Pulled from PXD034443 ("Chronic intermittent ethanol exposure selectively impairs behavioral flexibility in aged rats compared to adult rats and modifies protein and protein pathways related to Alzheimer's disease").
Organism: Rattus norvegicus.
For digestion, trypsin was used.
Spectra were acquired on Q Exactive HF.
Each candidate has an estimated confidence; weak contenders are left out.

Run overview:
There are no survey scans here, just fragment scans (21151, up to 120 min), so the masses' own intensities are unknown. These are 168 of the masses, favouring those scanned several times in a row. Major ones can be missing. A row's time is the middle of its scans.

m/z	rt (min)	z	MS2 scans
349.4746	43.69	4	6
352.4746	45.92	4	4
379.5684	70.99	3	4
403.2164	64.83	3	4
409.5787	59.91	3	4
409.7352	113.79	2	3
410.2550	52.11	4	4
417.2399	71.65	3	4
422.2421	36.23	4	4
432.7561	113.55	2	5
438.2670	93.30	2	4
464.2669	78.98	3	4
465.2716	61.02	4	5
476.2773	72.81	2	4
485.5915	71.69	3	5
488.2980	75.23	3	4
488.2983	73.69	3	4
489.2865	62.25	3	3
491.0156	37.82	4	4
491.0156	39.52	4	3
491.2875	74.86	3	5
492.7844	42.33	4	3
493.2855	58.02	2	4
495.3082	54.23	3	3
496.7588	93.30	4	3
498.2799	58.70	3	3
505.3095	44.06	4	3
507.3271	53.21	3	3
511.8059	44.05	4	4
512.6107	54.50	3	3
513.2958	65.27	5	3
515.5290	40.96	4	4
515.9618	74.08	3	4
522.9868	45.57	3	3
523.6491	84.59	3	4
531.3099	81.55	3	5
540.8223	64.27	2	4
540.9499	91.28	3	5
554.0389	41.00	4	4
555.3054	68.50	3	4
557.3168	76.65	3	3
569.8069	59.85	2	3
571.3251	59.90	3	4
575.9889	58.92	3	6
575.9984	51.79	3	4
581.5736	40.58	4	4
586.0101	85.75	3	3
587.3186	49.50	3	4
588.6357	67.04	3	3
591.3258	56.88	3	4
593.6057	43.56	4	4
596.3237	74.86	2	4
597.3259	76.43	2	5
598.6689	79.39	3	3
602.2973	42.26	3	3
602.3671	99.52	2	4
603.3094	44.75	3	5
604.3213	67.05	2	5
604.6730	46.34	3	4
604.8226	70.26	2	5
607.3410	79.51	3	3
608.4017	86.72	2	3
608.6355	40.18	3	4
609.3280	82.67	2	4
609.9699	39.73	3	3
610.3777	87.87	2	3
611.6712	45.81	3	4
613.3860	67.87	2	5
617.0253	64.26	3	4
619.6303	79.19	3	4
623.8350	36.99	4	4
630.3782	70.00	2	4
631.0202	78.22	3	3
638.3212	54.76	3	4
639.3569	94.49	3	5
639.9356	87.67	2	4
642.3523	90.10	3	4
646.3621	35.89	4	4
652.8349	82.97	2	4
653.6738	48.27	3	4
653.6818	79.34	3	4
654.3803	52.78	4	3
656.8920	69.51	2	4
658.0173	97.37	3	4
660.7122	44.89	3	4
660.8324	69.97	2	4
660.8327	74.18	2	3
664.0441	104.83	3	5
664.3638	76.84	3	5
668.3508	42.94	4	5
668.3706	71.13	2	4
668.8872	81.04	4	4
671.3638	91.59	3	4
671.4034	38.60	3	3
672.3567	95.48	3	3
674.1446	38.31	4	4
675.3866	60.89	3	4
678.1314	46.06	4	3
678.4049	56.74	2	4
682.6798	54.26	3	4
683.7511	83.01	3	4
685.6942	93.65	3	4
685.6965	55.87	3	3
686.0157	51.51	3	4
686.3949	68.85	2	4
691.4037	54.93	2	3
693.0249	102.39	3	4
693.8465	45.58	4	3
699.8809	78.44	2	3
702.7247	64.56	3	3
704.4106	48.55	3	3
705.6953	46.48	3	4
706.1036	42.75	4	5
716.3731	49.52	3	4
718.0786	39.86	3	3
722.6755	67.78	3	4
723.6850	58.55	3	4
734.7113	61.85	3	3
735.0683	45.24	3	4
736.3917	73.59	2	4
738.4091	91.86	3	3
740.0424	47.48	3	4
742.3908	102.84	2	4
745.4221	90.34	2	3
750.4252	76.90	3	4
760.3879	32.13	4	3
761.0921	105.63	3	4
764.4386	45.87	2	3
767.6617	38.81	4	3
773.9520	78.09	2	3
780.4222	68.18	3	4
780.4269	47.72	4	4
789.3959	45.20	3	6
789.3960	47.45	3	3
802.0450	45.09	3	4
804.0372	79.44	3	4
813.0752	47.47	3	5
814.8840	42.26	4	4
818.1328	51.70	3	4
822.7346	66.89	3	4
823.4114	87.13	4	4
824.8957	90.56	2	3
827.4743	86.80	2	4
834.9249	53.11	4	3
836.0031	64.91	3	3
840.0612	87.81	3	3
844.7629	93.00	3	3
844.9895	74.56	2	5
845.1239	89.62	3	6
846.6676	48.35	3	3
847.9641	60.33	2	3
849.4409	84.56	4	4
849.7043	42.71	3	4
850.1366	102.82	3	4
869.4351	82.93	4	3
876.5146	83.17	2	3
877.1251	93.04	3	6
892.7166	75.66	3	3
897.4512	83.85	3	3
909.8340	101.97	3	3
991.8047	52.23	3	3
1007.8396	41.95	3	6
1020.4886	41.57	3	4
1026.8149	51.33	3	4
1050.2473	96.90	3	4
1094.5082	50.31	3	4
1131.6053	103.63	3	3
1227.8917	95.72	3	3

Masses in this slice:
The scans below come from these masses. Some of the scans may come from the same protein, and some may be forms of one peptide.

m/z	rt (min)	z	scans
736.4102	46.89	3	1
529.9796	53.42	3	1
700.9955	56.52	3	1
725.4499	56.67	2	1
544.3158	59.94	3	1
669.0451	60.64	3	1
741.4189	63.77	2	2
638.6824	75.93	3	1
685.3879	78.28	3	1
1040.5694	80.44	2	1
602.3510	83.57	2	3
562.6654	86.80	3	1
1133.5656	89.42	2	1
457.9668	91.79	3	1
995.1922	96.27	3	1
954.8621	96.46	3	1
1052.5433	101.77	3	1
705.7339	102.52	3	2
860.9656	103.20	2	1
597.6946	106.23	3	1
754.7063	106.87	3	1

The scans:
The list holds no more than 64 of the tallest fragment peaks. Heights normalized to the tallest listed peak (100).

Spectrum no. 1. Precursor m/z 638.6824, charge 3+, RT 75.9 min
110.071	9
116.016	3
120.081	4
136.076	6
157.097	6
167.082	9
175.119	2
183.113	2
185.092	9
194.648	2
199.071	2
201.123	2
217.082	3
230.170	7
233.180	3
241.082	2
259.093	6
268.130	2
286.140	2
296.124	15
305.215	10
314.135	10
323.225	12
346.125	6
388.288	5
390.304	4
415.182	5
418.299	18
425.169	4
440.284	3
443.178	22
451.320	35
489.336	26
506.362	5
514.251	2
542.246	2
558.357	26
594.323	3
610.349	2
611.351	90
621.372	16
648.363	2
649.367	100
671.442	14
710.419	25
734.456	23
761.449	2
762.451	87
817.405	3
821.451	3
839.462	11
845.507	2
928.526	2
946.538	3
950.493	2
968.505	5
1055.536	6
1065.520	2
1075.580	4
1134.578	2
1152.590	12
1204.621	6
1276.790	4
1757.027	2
Peaks accounted for: 157.097 internal PS-CO, 167.082 internal PS-H2O, 185.092 internal PS, 199.071 internal SE-H2O, 217.082 internal SE, 241.082 internal EE-H2O, 259.093 internal EE, 296.124 internal PSE-H2O, 305.215 intact tag, 314.135 internal PSE, 346.125 internal SEE, 390.304 a_1, 418.299 b_1, 443.178 internal PSEE, 451.320 y_1, 489.336 b_2, 542.246 internal PSEEV, 594.323 y_2-NH3, 611.351 y_2, 621.372 a_3, 649.367 b_3, 710.419 y_3, 734.456 a_4, 762.451 b_4, 821.451 y_4-H2O, 839.462 y_4, 928.526 b_6-H2O, 946.538 b_6, 950.493 y_5-H2O, 968.505 y_5, 1055.536 y_6, 1075.580 b_7, 1134.578 y_7-H2O, 1152.590 y_7, 1204.621 b_8
Likeliest peptide: [TMTpro]-LAC[Carbamidomethyl]IPSEEVC[Carbamidomethyl]K[TMTpro]
Match confidence: 99%
Protein: Triple functional domain protein (Trio, F1M0Z1)

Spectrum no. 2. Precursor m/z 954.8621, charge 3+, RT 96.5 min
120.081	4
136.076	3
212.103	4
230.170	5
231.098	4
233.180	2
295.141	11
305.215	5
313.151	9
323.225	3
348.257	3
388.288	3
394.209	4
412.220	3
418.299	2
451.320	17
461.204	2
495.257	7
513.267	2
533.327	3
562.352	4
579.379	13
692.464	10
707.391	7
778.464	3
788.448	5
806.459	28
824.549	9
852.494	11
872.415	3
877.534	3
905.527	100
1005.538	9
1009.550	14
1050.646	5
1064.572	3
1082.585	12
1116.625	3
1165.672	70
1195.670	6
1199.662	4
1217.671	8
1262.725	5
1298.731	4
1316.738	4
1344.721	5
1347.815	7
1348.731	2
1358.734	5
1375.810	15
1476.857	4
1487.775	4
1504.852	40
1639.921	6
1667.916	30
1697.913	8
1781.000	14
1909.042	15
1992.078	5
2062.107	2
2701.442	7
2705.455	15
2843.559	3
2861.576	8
Peaks accounted for: 136.076 Y immonium, 231.098 internal ET, 305.215 intact tag, 451.320 y_1, 562.352 y_2-NH3, 579.379 y_2, 692.464 y_3, 824.549 b_2, 852.494 y_4, 1050.646 b_4, 1064.572 y_6-H2O, 1082.585 y_6, 1165.672 b_5, 1195.670 y_7, 1262.725 b_6, 1347.815 a_7, 1358.734 y_8, 1375.810 b_7, 1476.857 a_8, 1487.775 y_9, 1504.852 b_8, 1639.921 a_9, 1667.916 b_9, 1697.913 y_11, 1781.000 b_10
Likeliest peptide: [TMTpro]-SK[TMTpro]PEDPIEYLETC[Carbamidomethyl]LQK[TMTpro]
Match confidence: 99%
Protein: Adenylate kinase 5 (Ak5, A0A8I6GL77)

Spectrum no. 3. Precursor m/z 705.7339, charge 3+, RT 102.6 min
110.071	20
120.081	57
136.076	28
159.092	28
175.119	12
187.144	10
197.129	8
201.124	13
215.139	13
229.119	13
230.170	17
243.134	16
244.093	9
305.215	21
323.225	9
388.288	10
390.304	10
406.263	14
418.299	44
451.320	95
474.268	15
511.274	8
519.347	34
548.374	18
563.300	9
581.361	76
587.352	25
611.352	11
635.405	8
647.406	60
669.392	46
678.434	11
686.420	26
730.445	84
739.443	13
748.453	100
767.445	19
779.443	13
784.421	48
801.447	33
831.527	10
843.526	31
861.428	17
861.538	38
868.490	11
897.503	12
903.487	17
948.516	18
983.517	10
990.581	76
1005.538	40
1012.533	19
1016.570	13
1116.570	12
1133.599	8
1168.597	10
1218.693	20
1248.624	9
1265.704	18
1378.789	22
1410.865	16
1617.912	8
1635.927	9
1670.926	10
Peaks accounted for: 187.144 internal TL-CO, 197.129 internal TL-H2O, 201.124 internal ID-CO, 215.139 internal TL, 229.119 internal ID, 243.134 internal LE, 305.215 intact tag, 406.263 b_1, 451.320 y_1, 519.347 b_2, 647.406 b_3, 669.392 y_3, 730.445 b_4-H2O, 748.453 b_4, 784.421 y_4, 843.526 b_5-H2O, 861.538 b_5, 897.503 y_5, 990.581 b_6, 1012.533 y_6, 1218.693 b_8
Likeliest peptide: [TMTpro]-TLQTLEIDLDSMK[TMTpro]
Match confidence: 99%
Protein: Keratin, type I cytoskeletal 18 (Krt18, Q5BJY9) (or a close relative)

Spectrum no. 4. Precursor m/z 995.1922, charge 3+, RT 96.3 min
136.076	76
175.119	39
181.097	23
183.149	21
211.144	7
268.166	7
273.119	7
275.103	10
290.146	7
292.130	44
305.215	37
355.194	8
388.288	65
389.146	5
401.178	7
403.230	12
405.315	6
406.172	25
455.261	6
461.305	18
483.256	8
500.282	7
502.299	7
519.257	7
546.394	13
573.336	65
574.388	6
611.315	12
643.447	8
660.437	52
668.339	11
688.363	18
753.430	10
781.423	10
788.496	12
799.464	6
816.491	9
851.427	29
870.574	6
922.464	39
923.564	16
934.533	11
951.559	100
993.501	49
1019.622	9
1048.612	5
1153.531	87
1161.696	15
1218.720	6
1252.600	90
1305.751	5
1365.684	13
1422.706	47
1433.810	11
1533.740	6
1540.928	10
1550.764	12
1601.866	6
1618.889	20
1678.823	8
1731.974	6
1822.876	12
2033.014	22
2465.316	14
Peaks accounted for: 136.076 Y immonium, 175.119 y_1, 183.149 internal PI-CO, 211.144 internal PI, 268.166 internal PIG, 273.119 y_2-NH3, 275.103 b_2-NH3, 290.146 y_2, 292.130 b_2, 305.215 intact tag, 389.146 b_3-NH3, 403.230 y_3, 406.172 b_3, 483.256 internal PIGSGA, 502.299 y_4, 519.257 b_4, 546.394 internal LK[TMTpro], 573.336 y_5, 643.447 internal LK[TMTpro]P, 660.437 internal NLK[TMTpro], 688.363 y_6, 788.496 internal QNLK[TMTpro], 851.427 y_7, 922.464 y_8, 923.564 a_5, 934.533 b_5-NH3, 951.559 b_5, 993.501 y_9, 1048.612 b_6, 1153.531 y_10, 1161.696 b_7, 1218.720 b_8, 1252.600 y_11, 1305.751 b_9, 1365.684 y_12, 1422.706 y_13, 1433.810 b_11, 1533.740 y_14-NH3, 1550.764 y_14, 1601.866 b_13-NH3, 1618.889 b_13, 1678.823 y_16, 1731.974 b_14, 1822.876 y_18, 2033.014 y_20, 2465.316 y_21
Likeliest peptide: YQNLK[TMTpro]PIGSGAQGIVC[Carbamidomethyl]AAYDAVLDR
Match confidence: 99%
Protein: Mitogen-activated protein kinase 10 (Mapk10, P49187)

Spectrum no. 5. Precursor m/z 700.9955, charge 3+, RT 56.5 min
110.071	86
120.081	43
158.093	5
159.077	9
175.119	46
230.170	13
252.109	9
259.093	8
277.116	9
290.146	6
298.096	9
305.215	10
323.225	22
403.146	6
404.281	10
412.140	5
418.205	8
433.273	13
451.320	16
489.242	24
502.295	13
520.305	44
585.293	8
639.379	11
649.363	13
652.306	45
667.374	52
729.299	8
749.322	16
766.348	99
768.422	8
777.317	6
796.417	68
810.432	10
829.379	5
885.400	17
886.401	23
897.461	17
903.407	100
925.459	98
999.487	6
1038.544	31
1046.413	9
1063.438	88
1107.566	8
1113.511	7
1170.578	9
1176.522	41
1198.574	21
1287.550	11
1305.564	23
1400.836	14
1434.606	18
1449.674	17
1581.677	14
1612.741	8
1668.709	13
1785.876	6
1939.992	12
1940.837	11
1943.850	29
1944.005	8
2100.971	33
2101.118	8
Peaks accounted for: 110.071 H immonium, 120.081 F immonium, 158.093 y_1-NH3, 159.077 internal AS, 175.119 y_1, 252.109 internal HN, 259.093 internal EE, 290.146 y_2, 298.096 internal C[Carbamidomethyl]H, 305.215 intact tag, 412.140 internal C[Carbamidomethyl]HN, 418.205 y_3, 433.273 b_2, 489.242 y_4, 502.295 b_3-H2O, 520.305 b_3, 639.379 a_4, 649.363 b_4-H2O, 652.306 y_5, 667.374 b_4, 749.322 y_6-NH3, 766.348 y_6, 768.422 a_5, 796.417 b_5, 885.400 y_7-H2O, 897.461 a_6, 903.407 y_7, 925.459 b_6, 1038.544 b_7, 1046.413 y_8-NH3, 1063.438 y_8, 1170.578 a_8, 1176.522 y_9, 1198.574 b_8, 1287.550 y_10-H2O, 1305.564 y_10, 1434.606 y_11, 1449.674 b_10, 1581.677 y_12, 1612.741 b_11, 1668.709 y_13, 2100.971 precursor
Likeliest peptide: [TMTpro]-GASFEELC[Carbamidomethyl]HNYAQDR
Match confidence: 99%
Protein: Unconventional myosin-XVIIIa (Myo18a, D3ZFD0)

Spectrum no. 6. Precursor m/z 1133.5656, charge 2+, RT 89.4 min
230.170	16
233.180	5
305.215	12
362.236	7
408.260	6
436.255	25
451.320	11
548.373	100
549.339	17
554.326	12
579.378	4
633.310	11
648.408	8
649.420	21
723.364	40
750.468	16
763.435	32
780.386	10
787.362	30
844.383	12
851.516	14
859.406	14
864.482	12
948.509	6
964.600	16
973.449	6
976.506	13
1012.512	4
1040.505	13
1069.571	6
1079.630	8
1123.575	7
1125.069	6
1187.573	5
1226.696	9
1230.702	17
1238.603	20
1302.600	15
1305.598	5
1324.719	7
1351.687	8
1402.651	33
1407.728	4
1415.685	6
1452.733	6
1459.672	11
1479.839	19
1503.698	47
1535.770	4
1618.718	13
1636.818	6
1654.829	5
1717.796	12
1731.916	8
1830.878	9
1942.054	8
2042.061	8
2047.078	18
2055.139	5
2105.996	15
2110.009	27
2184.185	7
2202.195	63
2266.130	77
Peaks accounted for: 305.215 intact tag, 408.260 a_1, 436.255 b_1, 549.339 b_2, 633.310 y_6, 648.408 b_3, 763.435 b_4, 859.406 y_8, 864.482 b_5, 973.449 y_9, 1305.598 y_12, 1402.651 y_13, 1407.728 b_10, 1503.698 y_14, 1618.718 y_15, 1717.796 y_16, 1830.878 y_17, 2266.130 precursor
Likeliest peptide: [TMTpro]-MIVDTPGFQNPEWGGSAR
Match confidence: 99%
Protein: Unconventional myosin-XVIIIa (Myo18a, D3ZFD0)

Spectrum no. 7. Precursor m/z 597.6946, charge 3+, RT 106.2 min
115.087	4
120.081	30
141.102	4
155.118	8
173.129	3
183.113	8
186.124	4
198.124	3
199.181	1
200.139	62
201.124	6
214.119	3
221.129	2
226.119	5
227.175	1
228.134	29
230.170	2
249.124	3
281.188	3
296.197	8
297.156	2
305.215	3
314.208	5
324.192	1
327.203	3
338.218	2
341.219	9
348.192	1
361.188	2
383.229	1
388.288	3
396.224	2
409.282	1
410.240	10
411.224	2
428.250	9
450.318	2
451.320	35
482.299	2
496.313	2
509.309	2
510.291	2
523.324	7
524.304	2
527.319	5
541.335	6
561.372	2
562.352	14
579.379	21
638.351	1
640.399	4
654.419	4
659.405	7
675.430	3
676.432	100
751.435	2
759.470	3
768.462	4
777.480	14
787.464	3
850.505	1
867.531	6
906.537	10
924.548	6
Peaks accounted for: 120.081 F immonium, 173.129 internal IS-CO, 183.113 internal IS-H2O, 186.124 internal NV-CO, 198.124 internal PQ-CO, 199.181 internal II-CO, 200.139 a_2, 201.124 internal IS, 214.119 internal NV, 221.129 internal FT-CO, 226.119 internal PQ, 227.175 internal II, 228.134 b_2, 249.124 internal FT, 296.197 internal IIS-H2O, 305.215 intact tag, 314.208 internal IIS, 324.192 b_3-NH3, 327.203 internal LNV, 341.219 b_3, 348.192 internal VFT, 361.188 internal NVF, 410.240 b_4-H2O, 411.224 b_4-NH3, 428.250 b_4, 451.320 y_1, 523.324 b_5-H2O, 524.304 b_5-NH3, 541.335 b_5, 561.372 y_2-H2O, 562.352 y_2-NH3, 579.379 y_2, 654.419 b_6, 659.405 y_3-NH3, 676.432 y_3, 751.435 b_7-NH3, 759.470 y_4-H2O, 768.462 b_7, 777.480 y_4, 850.505 b_8-NH3, 867.531 b_8, 906.537 y_5-H2O, 924.548 y_5
Likeliest peptide: NIISLLNVFTPQK[TMTpro]
Match confidence: 99%
Protein: Mitogen-activated protein kinase 10 (Mapk10, P49187) (or a close relative)

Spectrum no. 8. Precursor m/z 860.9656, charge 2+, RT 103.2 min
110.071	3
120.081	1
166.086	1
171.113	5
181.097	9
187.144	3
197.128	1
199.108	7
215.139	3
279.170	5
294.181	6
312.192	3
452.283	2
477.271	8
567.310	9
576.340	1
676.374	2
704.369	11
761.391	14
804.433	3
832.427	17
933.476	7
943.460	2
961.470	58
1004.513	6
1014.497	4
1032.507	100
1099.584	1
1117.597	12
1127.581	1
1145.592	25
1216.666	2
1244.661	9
Peaks accounted for: 110.071 H immonium, 120.081 F immonium, 166.086 y_1, 171.113 internal PT-CO, 181.097 internal PT-H2O, 187.144 internal TL-CO, 197.128 internal VP, 199.108 internal PT, 215.139 internal TL, 279.170 y_2, 294.181 internal PTL-H2O, 312.192 internal PTL, 452.283 b_1, 477.271 y_4, 567.310 b_2, 576.340 y_5, 676.374 a_3, 704.369 b_3, 761.391 b_4, 804.433 a_5, 832.427 b_5, 933.476 a_6, 943.460 b_6-H2O, 961.470 b_6, 1004.513 a_7, 1014.497 b_7-H2O, 1032.507 b_7, 1117.597 a_8, 1127.581 b_8-H2O, 1145.592 b_8, 1216.666 a_9, 1244.661 b_9
Likeliest peptide: [TMTpro]-FDHGAEAIVPTLF
Match confidence: 99%
Protein: CLIP-associating protein 2 (Clasp2, Q99JD4)

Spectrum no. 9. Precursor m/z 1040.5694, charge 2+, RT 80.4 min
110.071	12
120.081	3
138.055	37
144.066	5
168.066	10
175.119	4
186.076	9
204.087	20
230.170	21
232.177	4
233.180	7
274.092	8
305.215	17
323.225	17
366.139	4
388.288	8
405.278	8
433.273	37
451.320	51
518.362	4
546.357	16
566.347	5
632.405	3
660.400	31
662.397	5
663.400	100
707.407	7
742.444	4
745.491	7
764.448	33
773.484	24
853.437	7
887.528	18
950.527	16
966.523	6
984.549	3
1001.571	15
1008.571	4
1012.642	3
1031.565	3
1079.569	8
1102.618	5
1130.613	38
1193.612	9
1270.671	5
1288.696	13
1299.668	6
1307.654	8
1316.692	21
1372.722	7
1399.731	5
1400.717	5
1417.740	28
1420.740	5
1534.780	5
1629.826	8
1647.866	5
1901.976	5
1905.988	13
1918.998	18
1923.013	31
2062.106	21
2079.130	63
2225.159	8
Peaks accounted for: 305.215 intact tag, 405.278 a_1, 433.273 b_1, 451.320 y_1, 518.362 a_2, 546.357 b_2, 566.347 y_2, 632.405 a_3, 660.400 b_3, 663.400 y_3, 745.491 a_4, 764.448 y_4, 773.484 b_4, 887.528 b_5, 950.527 y_5, 984.549 b_6-NH3, 1001.571 b_6, 1031.565 precursor-H2O++, 1079.569 y_6, 1102.618 a_7, 1130.613 b_7, 1193.612 y_7, 1288.696 a_8, 1299.668 b_8-NH3, 1307.654 y_8, 1316.692 b_8, 1399.731 b_9-H2O, 1400.717 b_9-NH3, 1417.740 b_9, 1420.740 y_9, 1534.780 y_10, 1629.826 b_11, 1647.866 y_11
Likeliest peptide: [TMTpro]-QLNLNNEWTPDK[TMTpro]
Match confidence: 99%
Protein: Volume-regulated anion channel subunit LRRC8C (Lrrc8c, Q498T9)

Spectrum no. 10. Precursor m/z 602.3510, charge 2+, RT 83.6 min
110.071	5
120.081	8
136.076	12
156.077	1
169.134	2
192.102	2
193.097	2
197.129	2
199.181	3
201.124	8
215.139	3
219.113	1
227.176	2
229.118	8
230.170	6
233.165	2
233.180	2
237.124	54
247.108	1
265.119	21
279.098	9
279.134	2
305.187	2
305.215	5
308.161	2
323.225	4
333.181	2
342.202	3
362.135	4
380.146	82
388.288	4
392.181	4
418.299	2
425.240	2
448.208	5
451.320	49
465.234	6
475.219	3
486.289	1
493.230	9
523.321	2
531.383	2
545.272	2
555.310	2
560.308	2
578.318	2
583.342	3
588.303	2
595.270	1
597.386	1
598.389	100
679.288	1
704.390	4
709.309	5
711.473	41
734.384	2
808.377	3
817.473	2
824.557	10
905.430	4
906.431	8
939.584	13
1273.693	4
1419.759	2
Peaks accounted for: 120.081 F immonium, 136.076 Y immonium, 199.181 internal LL-CO, 201.124 internal DL-CO, 227.176 internal LL, 229.118 internal DL, 237.124 a_2, 247.108 b_2-H2O, 265.119 b_2, 279.098 internal YD, 305.215 intact tag, 342.202 internal DLL, 362.135 b_3-H2O, 380.146 b_3, 392.181 internal YDL, 451.320 y_1, 465.234 a_4, 475.219 b_4-H2O, 493.230 b_4, 588.303 b_5-H2O, 598.389 y_2, 711.473 y_3, 824.557 y_4, 939.584 y_5
Likeliest peptide: TYDLLFK[TMTpro]
Match confidence: 98%
Protein: Ras-related protein Rab-10 (Rab10, P35281)

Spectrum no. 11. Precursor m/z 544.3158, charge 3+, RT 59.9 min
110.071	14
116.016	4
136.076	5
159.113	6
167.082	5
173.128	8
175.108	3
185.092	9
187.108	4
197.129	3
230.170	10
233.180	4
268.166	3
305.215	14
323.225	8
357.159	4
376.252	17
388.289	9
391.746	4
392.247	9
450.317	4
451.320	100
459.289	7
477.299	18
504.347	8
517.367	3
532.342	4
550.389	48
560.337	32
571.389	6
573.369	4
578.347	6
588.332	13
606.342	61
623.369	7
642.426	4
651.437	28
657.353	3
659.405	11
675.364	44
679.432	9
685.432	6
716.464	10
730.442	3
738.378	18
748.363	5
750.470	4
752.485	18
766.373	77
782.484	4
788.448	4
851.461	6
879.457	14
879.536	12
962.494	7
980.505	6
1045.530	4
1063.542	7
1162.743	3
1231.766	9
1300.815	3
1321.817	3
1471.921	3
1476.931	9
Peaks accounted for: 305.215 intact tag, 376.252 b_1, 451.320 y_1, 459.289 b_2-H2O, 477.299 b_2, 550.389 y_2, 578.347 a_3, 588.332 b_3-H2O, 606.342 b_3, 651.437 y_3, 738.378 a_4, 748.363 b_4-H2O, 752.485 y_4, 766.373 b_4, 851.461 a_5, 879.457 b_5, 962.494 b_6-H2O, 980.505 b_6, 1063.542 b_7-H2O
Likeliest peptide: [TMTpro]-ATEC[Carbamidomethyl]LTTVK[TMTpro]
Match confidence: 99%
Protein: ERCC excision repair 1, endonuclease non-catalytic subunit (Ercc1, A0ABK0LQQ1)

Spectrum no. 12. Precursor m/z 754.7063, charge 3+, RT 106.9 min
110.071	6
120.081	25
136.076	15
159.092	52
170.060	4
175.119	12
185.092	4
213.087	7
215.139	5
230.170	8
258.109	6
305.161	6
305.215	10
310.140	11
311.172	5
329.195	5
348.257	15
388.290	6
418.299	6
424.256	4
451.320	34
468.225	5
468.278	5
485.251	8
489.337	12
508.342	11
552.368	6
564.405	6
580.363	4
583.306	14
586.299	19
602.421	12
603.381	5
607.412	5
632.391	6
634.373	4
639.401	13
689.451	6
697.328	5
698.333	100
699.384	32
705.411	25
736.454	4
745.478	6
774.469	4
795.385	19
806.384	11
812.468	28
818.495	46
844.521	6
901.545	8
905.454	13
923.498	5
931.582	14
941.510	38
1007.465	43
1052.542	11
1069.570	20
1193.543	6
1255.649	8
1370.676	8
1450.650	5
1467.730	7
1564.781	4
Peaks accounted for: 120.081 F immonium, 136.076 Y immonium, 159.092 W immonium, 175.119 y_1, 185.092 internal DP-CO, 213.087 internal DP, 215.139 internal LT, 258.109 internal QE, 305.161 y_2-NH3, 305.215 intact tag, 310.140 internal DPP, 468.225 y_3-NH3, 468.278 b_1, 485.251 y_3, 583.306 b_2, 586.299 y_4, 698.333 b_3, 699.384 y_5, 795.385 b_4, 812.468 y_6, 923.498 y_7-H2O, 941.510 y_7, 1007.465 b_6, 1052.542 y_8-NH3, 1069.570 y_8, 1193.543 b_7, 1255.649 y_9, 1370.676 y_10, 1450.650 b_9, 1467.730 y_11, 1564.781 y_12
Likeliest peptide: [TMTpro]-YDDPPDWQEILTYFR
Match confidence: 99%
Protein: ATP-binding cassette sub-family E member 1 (Abce1, A6IYH8)
Further peaks fit a co-eluting peptide: [TMTpro]-TDLALILSAGDN, 2+, precursor 753.92. Ions: 634.373 b_3, 705.411 b_4, 818.495 b_5, 931.582 b_6

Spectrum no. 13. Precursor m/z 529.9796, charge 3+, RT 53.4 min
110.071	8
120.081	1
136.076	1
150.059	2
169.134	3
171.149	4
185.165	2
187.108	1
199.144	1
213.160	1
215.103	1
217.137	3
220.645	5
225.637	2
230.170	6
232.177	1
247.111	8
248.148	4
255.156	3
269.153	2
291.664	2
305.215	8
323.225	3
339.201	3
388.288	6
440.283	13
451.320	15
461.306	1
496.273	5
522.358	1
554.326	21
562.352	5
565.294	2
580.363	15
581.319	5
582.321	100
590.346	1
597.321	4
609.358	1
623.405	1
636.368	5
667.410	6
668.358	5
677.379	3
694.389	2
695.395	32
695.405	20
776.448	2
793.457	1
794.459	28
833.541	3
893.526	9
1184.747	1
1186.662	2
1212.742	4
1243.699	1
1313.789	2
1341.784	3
Peaks accounted for: 136.076 Y immonium, 171.149 internal VV-CO, 185.165 internal IV-CO, 187.108 internal VD-CO, 199.144 internal VV, 213.160 internal IV, 215.103 internal VD, 305.215 intact tag, 451.320 y_1, 554.326 a_2, 562.352 y_2-H2O, 565.294 b_2-NH3, 580.363 y_2, 582.321 b_2, 667.410 a_3, 677.379 y_3-H2O, 695.395 y_3, 695.405 b_3, 776.448 y_4-H2O
Likeliest peptide: [TMTpro]-NYIVVDEK[TMTpro]
Match confidence: 99%
Protein: a variant or close relative of Unconventional myosin-XVIIIa (Myo18a, D3ZFD0)

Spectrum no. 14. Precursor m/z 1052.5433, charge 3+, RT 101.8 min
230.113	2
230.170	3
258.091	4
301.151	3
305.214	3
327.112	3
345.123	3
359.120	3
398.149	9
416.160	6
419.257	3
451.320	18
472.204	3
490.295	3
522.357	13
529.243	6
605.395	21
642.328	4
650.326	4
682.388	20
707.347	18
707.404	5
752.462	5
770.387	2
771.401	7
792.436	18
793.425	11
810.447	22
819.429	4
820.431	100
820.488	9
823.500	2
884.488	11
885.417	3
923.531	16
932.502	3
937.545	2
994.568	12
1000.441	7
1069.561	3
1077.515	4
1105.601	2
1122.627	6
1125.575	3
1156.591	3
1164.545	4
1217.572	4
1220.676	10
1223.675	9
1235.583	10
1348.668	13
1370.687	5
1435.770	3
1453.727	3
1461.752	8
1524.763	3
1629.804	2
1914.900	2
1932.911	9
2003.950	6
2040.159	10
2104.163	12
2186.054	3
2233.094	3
Peaks accounted for: 230.113 internal TQ, 258.091 internal PC[Carbamidomethyl], 301.151 internal TQA, 305.214 intact tag, 327.112 internal PC[Carbamidomethyl]S-H2O, 345.123 internal PC[Carbamidomethyl]S, 359.120 internal QDD, 416.160 internal PC[Carbamidomethyl]SA, 419.257 b_1, 451.320 y_1, 472.204 internal LQDD, 490.295 b_2, 522.357 y_2, 529.243 internal PC[Carbamidomethyl]SAL, 642.328 internal PC[Carbamidomethyl]SALL, 650.326 b_3, 682.388 y_3, 707.347 b_4, 792.436 y_4-H2O, 793.425 y_4-NH3, 810.447 y_4, 820.431 b_5, 923.531 y_5, 994.568 y_6, 1077.515 b_7, 1105.601 y_7-NH3, 1122.627 y_7, 1164.545 b_8, 1217.572 b_9-H2O, 1223.675 y_8, 1235.583 b_9, 1348.668 b_10, 1461.752 b_11, 2233.094 b_18
Likeliest peptide: [TMTpro]-NAC[Carbamidomethyl]GIPC[Carbamidomethyl]SALLQDDITQAIQC[Carbamidomethyl]AK[TMTpro]
Match confidence: 99%
Protein: Lysozyme C-1 (Lyz1, P00697) (or a close relative)

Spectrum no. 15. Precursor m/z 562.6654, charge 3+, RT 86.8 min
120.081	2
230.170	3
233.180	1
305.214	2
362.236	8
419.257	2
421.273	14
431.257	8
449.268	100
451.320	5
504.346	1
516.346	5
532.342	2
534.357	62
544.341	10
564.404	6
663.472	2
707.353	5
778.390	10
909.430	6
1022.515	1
Peaks accounted for: no assignments
Likeliest peptide: unknown

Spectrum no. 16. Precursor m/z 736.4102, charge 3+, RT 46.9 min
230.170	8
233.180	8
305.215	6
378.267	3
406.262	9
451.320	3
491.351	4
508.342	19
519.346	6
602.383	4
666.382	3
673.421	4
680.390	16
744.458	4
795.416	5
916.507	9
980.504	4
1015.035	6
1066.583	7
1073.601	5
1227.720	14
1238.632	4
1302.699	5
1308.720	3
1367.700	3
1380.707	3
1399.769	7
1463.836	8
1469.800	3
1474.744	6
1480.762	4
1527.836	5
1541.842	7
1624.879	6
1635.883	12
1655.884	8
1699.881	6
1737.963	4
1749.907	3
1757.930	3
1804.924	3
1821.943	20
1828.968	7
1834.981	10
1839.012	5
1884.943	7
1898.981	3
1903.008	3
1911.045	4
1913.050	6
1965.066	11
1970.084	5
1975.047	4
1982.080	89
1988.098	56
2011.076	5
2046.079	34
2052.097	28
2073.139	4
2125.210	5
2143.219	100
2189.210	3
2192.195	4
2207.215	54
Peaks accounted for: 305.215 intact tag, 378.267 a_1, 406.262 b_1, 451.320 y_1, 491.351 a_2, 508.342 y_2, 519.346 b_2, 602.383 b_3-CH4SO, 666.382 b_3, 673.421 b_4-CH4SO, 680.390 y_4, 744.458 b_5-CH4SO, 795.416 y_5, 916.507 b_7-CH4SO, 980.504 b_7, 1227.720 y_6, 1399.769 y_8, 1463.836 b_9-CH4SO, 1527.836 b_9, 1541.842 y_10, 1624.879 y_11-CH4SO, 1635.883 b_11-CH4SO, 1699.881 b_11, 1737.963 y_12-CH4SO, 2207.215 precursor
Likeliest peptide: [TMTpro]-TLM[Oxidation]AAGDK[TMTpro]DGDGK[TMTpro]
Match confidence: 99%
Protein: Parvalbumin alpha (Pvalb, P02625)

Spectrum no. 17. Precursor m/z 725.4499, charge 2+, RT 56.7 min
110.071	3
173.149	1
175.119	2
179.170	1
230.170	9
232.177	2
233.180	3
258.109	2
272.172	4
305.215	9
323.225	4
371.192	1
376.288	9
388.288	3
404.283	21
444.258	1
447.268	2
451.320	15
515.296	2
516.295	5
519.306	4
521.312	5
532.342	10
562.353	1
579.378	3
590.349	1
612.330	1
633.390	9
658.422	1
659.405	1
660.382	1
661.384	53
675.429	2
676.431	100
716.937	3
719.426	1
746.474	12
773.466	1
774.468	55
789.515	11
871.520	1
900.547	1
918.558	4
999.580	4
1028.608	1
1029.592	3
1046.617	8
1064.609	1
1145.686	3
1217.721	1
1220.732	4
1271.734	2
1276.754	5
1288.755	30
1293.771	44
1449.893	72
Peaks accounted for: 258.109 internal QE, 305.215 intact tag, 371.192 internal QEI, 376.288 a_1, 404.283 b_1, 451.320 y_1, 515.296 y_6-NH3++, 532.342 b_2, 562.353 y_2-NH3, 579.378 y_2, 633.390 a_3, 658.422 y_3-H2O, 659.405 y_3-NH3, 661.384 b_3, 676.431 y_3, 716.937 precursor-NH3++, 746.474 a_4, 774.468 b_4, 789.515 y_4, 871.520 b_5, 900.547 y_5-H2O, 918.558 y_5, 999.580 b_6, 1028.608 y_6-H2O, 1029.592 y_6-NH3, 1046.617 y_6, 1449.893 precursor
Likeliest peptide: [TMTpro]-VQEIPQK[TMTpro]
Match confidence: 99%
Protein: GDP-mannose 4,6 dehydratase (Gmds, F7FFK9)

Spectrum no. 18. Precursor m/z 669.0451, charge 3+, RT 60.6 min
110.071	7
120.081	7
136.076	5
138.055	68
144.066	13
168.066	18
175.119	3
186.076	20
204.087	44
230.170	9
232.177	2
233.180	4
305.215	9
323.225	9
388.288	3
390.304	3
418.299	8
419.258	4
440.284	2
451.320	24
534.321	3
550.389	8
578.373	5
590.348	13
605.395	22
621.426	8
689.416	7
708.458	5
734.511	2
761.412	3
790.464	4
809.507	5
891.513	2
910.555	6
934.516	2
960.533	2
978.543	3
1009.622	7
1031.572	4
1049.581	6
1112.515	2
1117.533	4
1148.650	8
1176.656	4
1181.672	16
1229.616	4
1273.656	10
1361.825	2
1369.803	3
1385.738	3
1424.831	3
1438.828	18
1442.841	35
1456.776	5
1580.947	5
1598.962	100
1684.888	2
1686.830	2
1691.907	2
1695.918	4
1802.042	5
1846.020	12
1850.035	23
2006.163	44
Peaks accounted for: 138.055 HexNAc fragment, 144.066 HexNAc fragment, 168.066 HexNAc-2H2O, 186.076 HexNAc-H2O, 204.087 HexNAc, 305.215 intact tag, 390.304 a_1, 418.299 b_1, 451.320 y_1, 550.389 y_2, 590.348 b_3, 621.426 y_3, 689.416 b_4, 708.458 y_4, 790.464 b_5, 809.507 y_5, 891.513 b_6, 910.555 y_6, 960.533 b_7-H2O, 978.543 b_7, 1009.622 y_7, 1031.572 b_8-H2O, 1049.581 b_8, 1148.650 b_9, 1181.672 y_9, 1598.962 Y0, 1802.042 Y1
Likeliest peptide: [TMTpro]-IGDVTTSAVK[TMTpro] with O-linked sugar of composition HexNAc2 (+406.159 Da); the site is not settled
Match confidence: 90%
Protein: YTH domain-containing family protein (Ythdf1, F7F2Q6)

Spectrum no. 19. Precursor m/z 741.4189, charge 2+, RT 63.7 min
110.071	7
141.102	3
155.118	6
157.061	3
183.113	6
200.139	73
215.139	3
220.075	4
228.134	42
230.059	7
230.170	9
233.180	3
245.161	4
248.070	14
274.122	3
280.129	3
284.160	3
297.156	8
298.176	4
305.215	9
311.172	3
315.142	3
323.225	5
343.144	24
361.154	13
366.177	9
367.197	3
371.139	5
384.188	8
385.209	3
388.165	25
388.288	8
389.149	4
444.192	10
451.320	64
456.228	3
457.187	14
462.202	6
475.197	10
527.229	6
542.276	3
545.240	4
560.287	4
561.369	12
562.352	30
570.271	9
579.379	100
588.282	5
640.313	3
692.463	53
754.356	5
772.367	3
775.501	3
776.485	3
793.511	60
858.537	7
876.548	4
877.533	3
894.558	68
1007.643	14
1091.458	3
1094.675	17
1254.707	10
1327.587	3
Peaks accounted for: 200.139 a_2, 215.139 internal LT, 220.075 internal C[Carbamidomethyl]S-CO, 228.134 b_2, 230.059 internal C[Carbamidomethyl]S-H2O, 248.070 internal C[Carbamidomethyl]S, 274.122 internal IC[Carbamidomethyl], 305.215 intact tag, 343.144 internal IC[Carbamidomethyl]S-H2O, 361.154 internal IC[Carbamidomethyl]S, 371.139 b_3-NH3, 388.165 b_3, 451.320 y_1, 457.187 b_4-H2O, 462.202 internal C[Carbamidomethyl]SLT, 475.197 b_4, 560.287 a_5, 561.369 y_2-H2O, 562.352 y_2-NH3, 570.271 b_5-H2O, 579.379 y_2, 588.282 b_5, 692.463 y_3, 772.367 b_7-H2O, 775.501 y_4-H2O, 776.485 y_4-NH3, 793.511 y_4, 876.548 y_5-H2O, 877.533 y_5-NH3, 894.558 y_5, 1007.643 y_6, 1094.675 y_7, 1254.707 y_8
Likeliest peptide: NIC[Carbamidomethyl]SLTTIQK[TMTpro]
Match confidence: 99%
Protein: WD repeat domain phosphoinositide-interacting protein 2 (Wipi2, Q6AY57)

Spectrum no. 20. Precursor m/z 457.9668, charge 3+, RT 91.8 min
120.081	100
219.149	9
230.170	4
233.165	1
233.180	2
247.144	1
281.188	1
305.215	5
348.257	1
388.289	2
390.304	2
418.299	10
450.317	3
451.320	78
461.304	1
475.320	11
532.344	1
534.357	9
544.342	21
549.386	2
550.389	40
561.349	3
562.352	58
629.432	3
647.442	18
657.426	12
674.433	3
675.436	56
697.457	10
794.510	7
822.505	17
Peaks accounted for: 120.081 F immonium, 219.149 internal FV-CO, 247.144 internal FV, 305.215 intact tag, 390.304 a_1, 418.299 b_1, 451.320 y_1, 475.320 b_2, 534.357 a_3, 544.342 b_3-H2O, 550.389 y_2, 562.352 b_3, 647.442 a_4, 657.426 b_4-H2O, 675.436 b_4, 697.457 y_3, 794.510 a_5, 822.505 b_5
Likeliest peptide: [TMTpro]-LGSLFVK[TMTpro]
Match confidence: 99%
Protein: Triple functional domain protein (Trio, F1M0Z1)

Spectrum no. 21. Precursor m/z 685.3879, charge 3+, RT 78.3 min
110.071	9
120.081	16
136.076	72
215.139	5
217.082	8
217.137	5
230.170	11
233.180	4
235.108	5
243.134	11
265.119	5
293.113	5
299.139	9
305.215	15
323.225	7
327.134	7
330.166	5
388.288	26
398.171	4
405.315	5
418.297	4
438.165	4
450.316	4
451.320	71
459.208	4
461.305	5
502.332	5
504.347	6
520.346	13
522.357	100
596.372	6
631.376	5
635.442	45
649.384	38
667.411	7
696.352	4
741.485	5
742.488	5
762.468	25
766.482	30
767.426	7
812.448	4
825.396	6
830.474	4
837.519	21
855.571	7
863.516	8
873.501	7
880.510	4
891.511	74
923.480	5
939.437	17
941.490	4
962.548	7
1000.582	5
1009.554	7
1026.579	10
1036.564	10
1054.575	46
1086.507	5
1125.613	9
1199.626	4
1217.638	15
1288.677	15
Peaks accounted for: 136.076 Y immonium, 215.139 internal EI-CO, 217.082 internal SE, 235.108 internal YA, 243.134 internal EI, 265.119 internal EY-CO, 293.113 internal EY, 299.139 internal YY-CO, 305.215 intact tag, 327.134 internal YY, 330.166 internal SEI, 398.171 internal YYA, 405.315 a_1, 451.320 y_1, 459.208 internal SEIE, 502.332 b_2-H2O, 504.347 y_2-H2O, 520.346 b_2, 522.357 y_2, 631.376 b_3-H2O, 635.442 y_3, 649.384 b_3, 762.468 b_4, 766.482 y_4, 837.519 y_5, 863.516 a_5, 873.501 b_5-H2O, 891.511 b_5, 1000.582 y_6, 1026.579 a_6, 1036.564 b_6-H2O, 1054.575 b_6, 1199.626 b_7-H2O, 1217.638 b_7, 1288.677 b_8
Likeliest peptide: K[TMTpro]SEIEYYAMLAK[TMTpro]
Match confidence: 98%
Protein: Large ribosomal subunit protein eL30 (Rpl30, P62890)

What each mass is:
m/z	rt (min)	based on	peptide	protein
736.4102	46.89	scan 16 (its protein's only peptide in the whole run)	[TMTpro]-TLM[Oxidation]AAGDK[TMTpro]DGDGK[TMTpro]	Pvalb (rests on one peptide)
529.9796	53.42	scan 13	[TMTpro]-NYIVVDEK[TMTpro]	a variant or close relative of Myo18a
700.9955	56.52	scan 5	[TMTpro]-GASFEELC[Carbamidomethyl]HNYAQDR	Myo18a
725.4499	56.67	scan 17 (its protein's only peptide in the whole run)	[TMTpro]-VQEIPQK[TMTpro]	Gmds (rests on one peptide)
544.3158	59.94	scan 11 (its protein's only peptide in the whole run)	[TMTpro]-ATEC[Carbamidomethyl]LTTVK[TMTpro]	Ercc1 (rests on one peptide)
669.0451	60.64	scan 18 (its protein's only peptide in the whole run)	[TMTpro]-IGDVTTSAVK[TMTpro], carrying O-linked sugar of composition HexNAc2 (+406.159 Da) at an undetermined site	Ythdf1 (rests on one peptide)
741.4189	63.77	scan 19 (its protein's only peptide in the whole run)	NIC[Carbamidomethyl]SLTTIQK[TMTpro]	Wipi2 (rests on one peptide)
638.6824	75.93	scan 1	[TMTpro]-LAC[Carbamidomethyl]IPSEEVC[Carbamidomethyl]K[TMTpro]	Trio
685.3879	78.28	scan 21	K[TMTpro]SEIEYYAMLAK[TMTpro]	Rpl30
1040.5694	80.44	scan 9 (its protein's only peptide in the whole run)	[TMTpro]-QLNLNNEWTPDK[TMTpro]	Lrrc8c (rests on one peptide)
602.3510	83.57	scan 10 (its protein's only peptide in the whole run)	TYDLLFK[TMTpro]	Rab10 (rests on one peptide)
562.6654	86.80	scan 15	unknown	-
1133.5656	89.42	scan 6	[TMTpro]-MIVDTPGFQNPEWGGSAR	Myo18a
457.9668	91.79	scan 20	[TMTpro]-LGSLFVK[TMTpro]	Trio
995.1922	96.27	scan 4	YQNLK[TMTpro]PIGSGAQGIVC[Carbamidomethyl]AAYDAVLDR	Mapk10
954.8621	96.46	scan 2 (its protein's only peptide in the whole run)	[TMTpro]-SK[TMTpro]PEDPIEYLETC[Carbamidomethyl]LQK[TMTpro]	Ak5 (rests on one peptide)
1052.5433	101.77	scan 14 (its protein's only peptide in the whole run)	[TMTpro]-NAC[Carbamidomethyl]GIPC[Carbamidomethyl]SALLQDDITQAIQC[Carbamidomethyl]AK[TMTpro]	Lyz1 (or a close relative) (rests on one peptide)
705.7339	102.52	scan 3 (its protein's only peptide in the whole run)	[TMTpro]-TLQTLEIDLDSMK[TMTpro]	Krt18 (or a close relative) (rests on one peptide)
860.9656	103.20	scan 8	[TMTpro]-FDHGAEAIVPTLF	Clasp2
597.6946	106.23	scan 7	NIISLLNVFTPQK[TMTpro]	Mapk10 (or a close relative)
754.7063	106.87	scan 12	[TMTpro]-YDDPPDWQEILTYFR	Abce1

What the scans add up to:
- Scans 1 and 20: 2 peptides of Triple functional domain protein (Trio, F1M0Z1). These scans cover residues 111-121 and 2045-2051 of its 3100 residues.
- Scans 4 and 7: 2 peptides of Mitogen-activated protein kinase 10 (Mapk10, P49187). These scans cover residues 64-88 and 122-134 of its 464 residues. 1 of the peptides could also come from a close relative.
- Scans 5, 6 and 13: 3 peptides of Unconventional myosin-XVIIIa (Myo18a, D3ZFD0) or of its close relatives.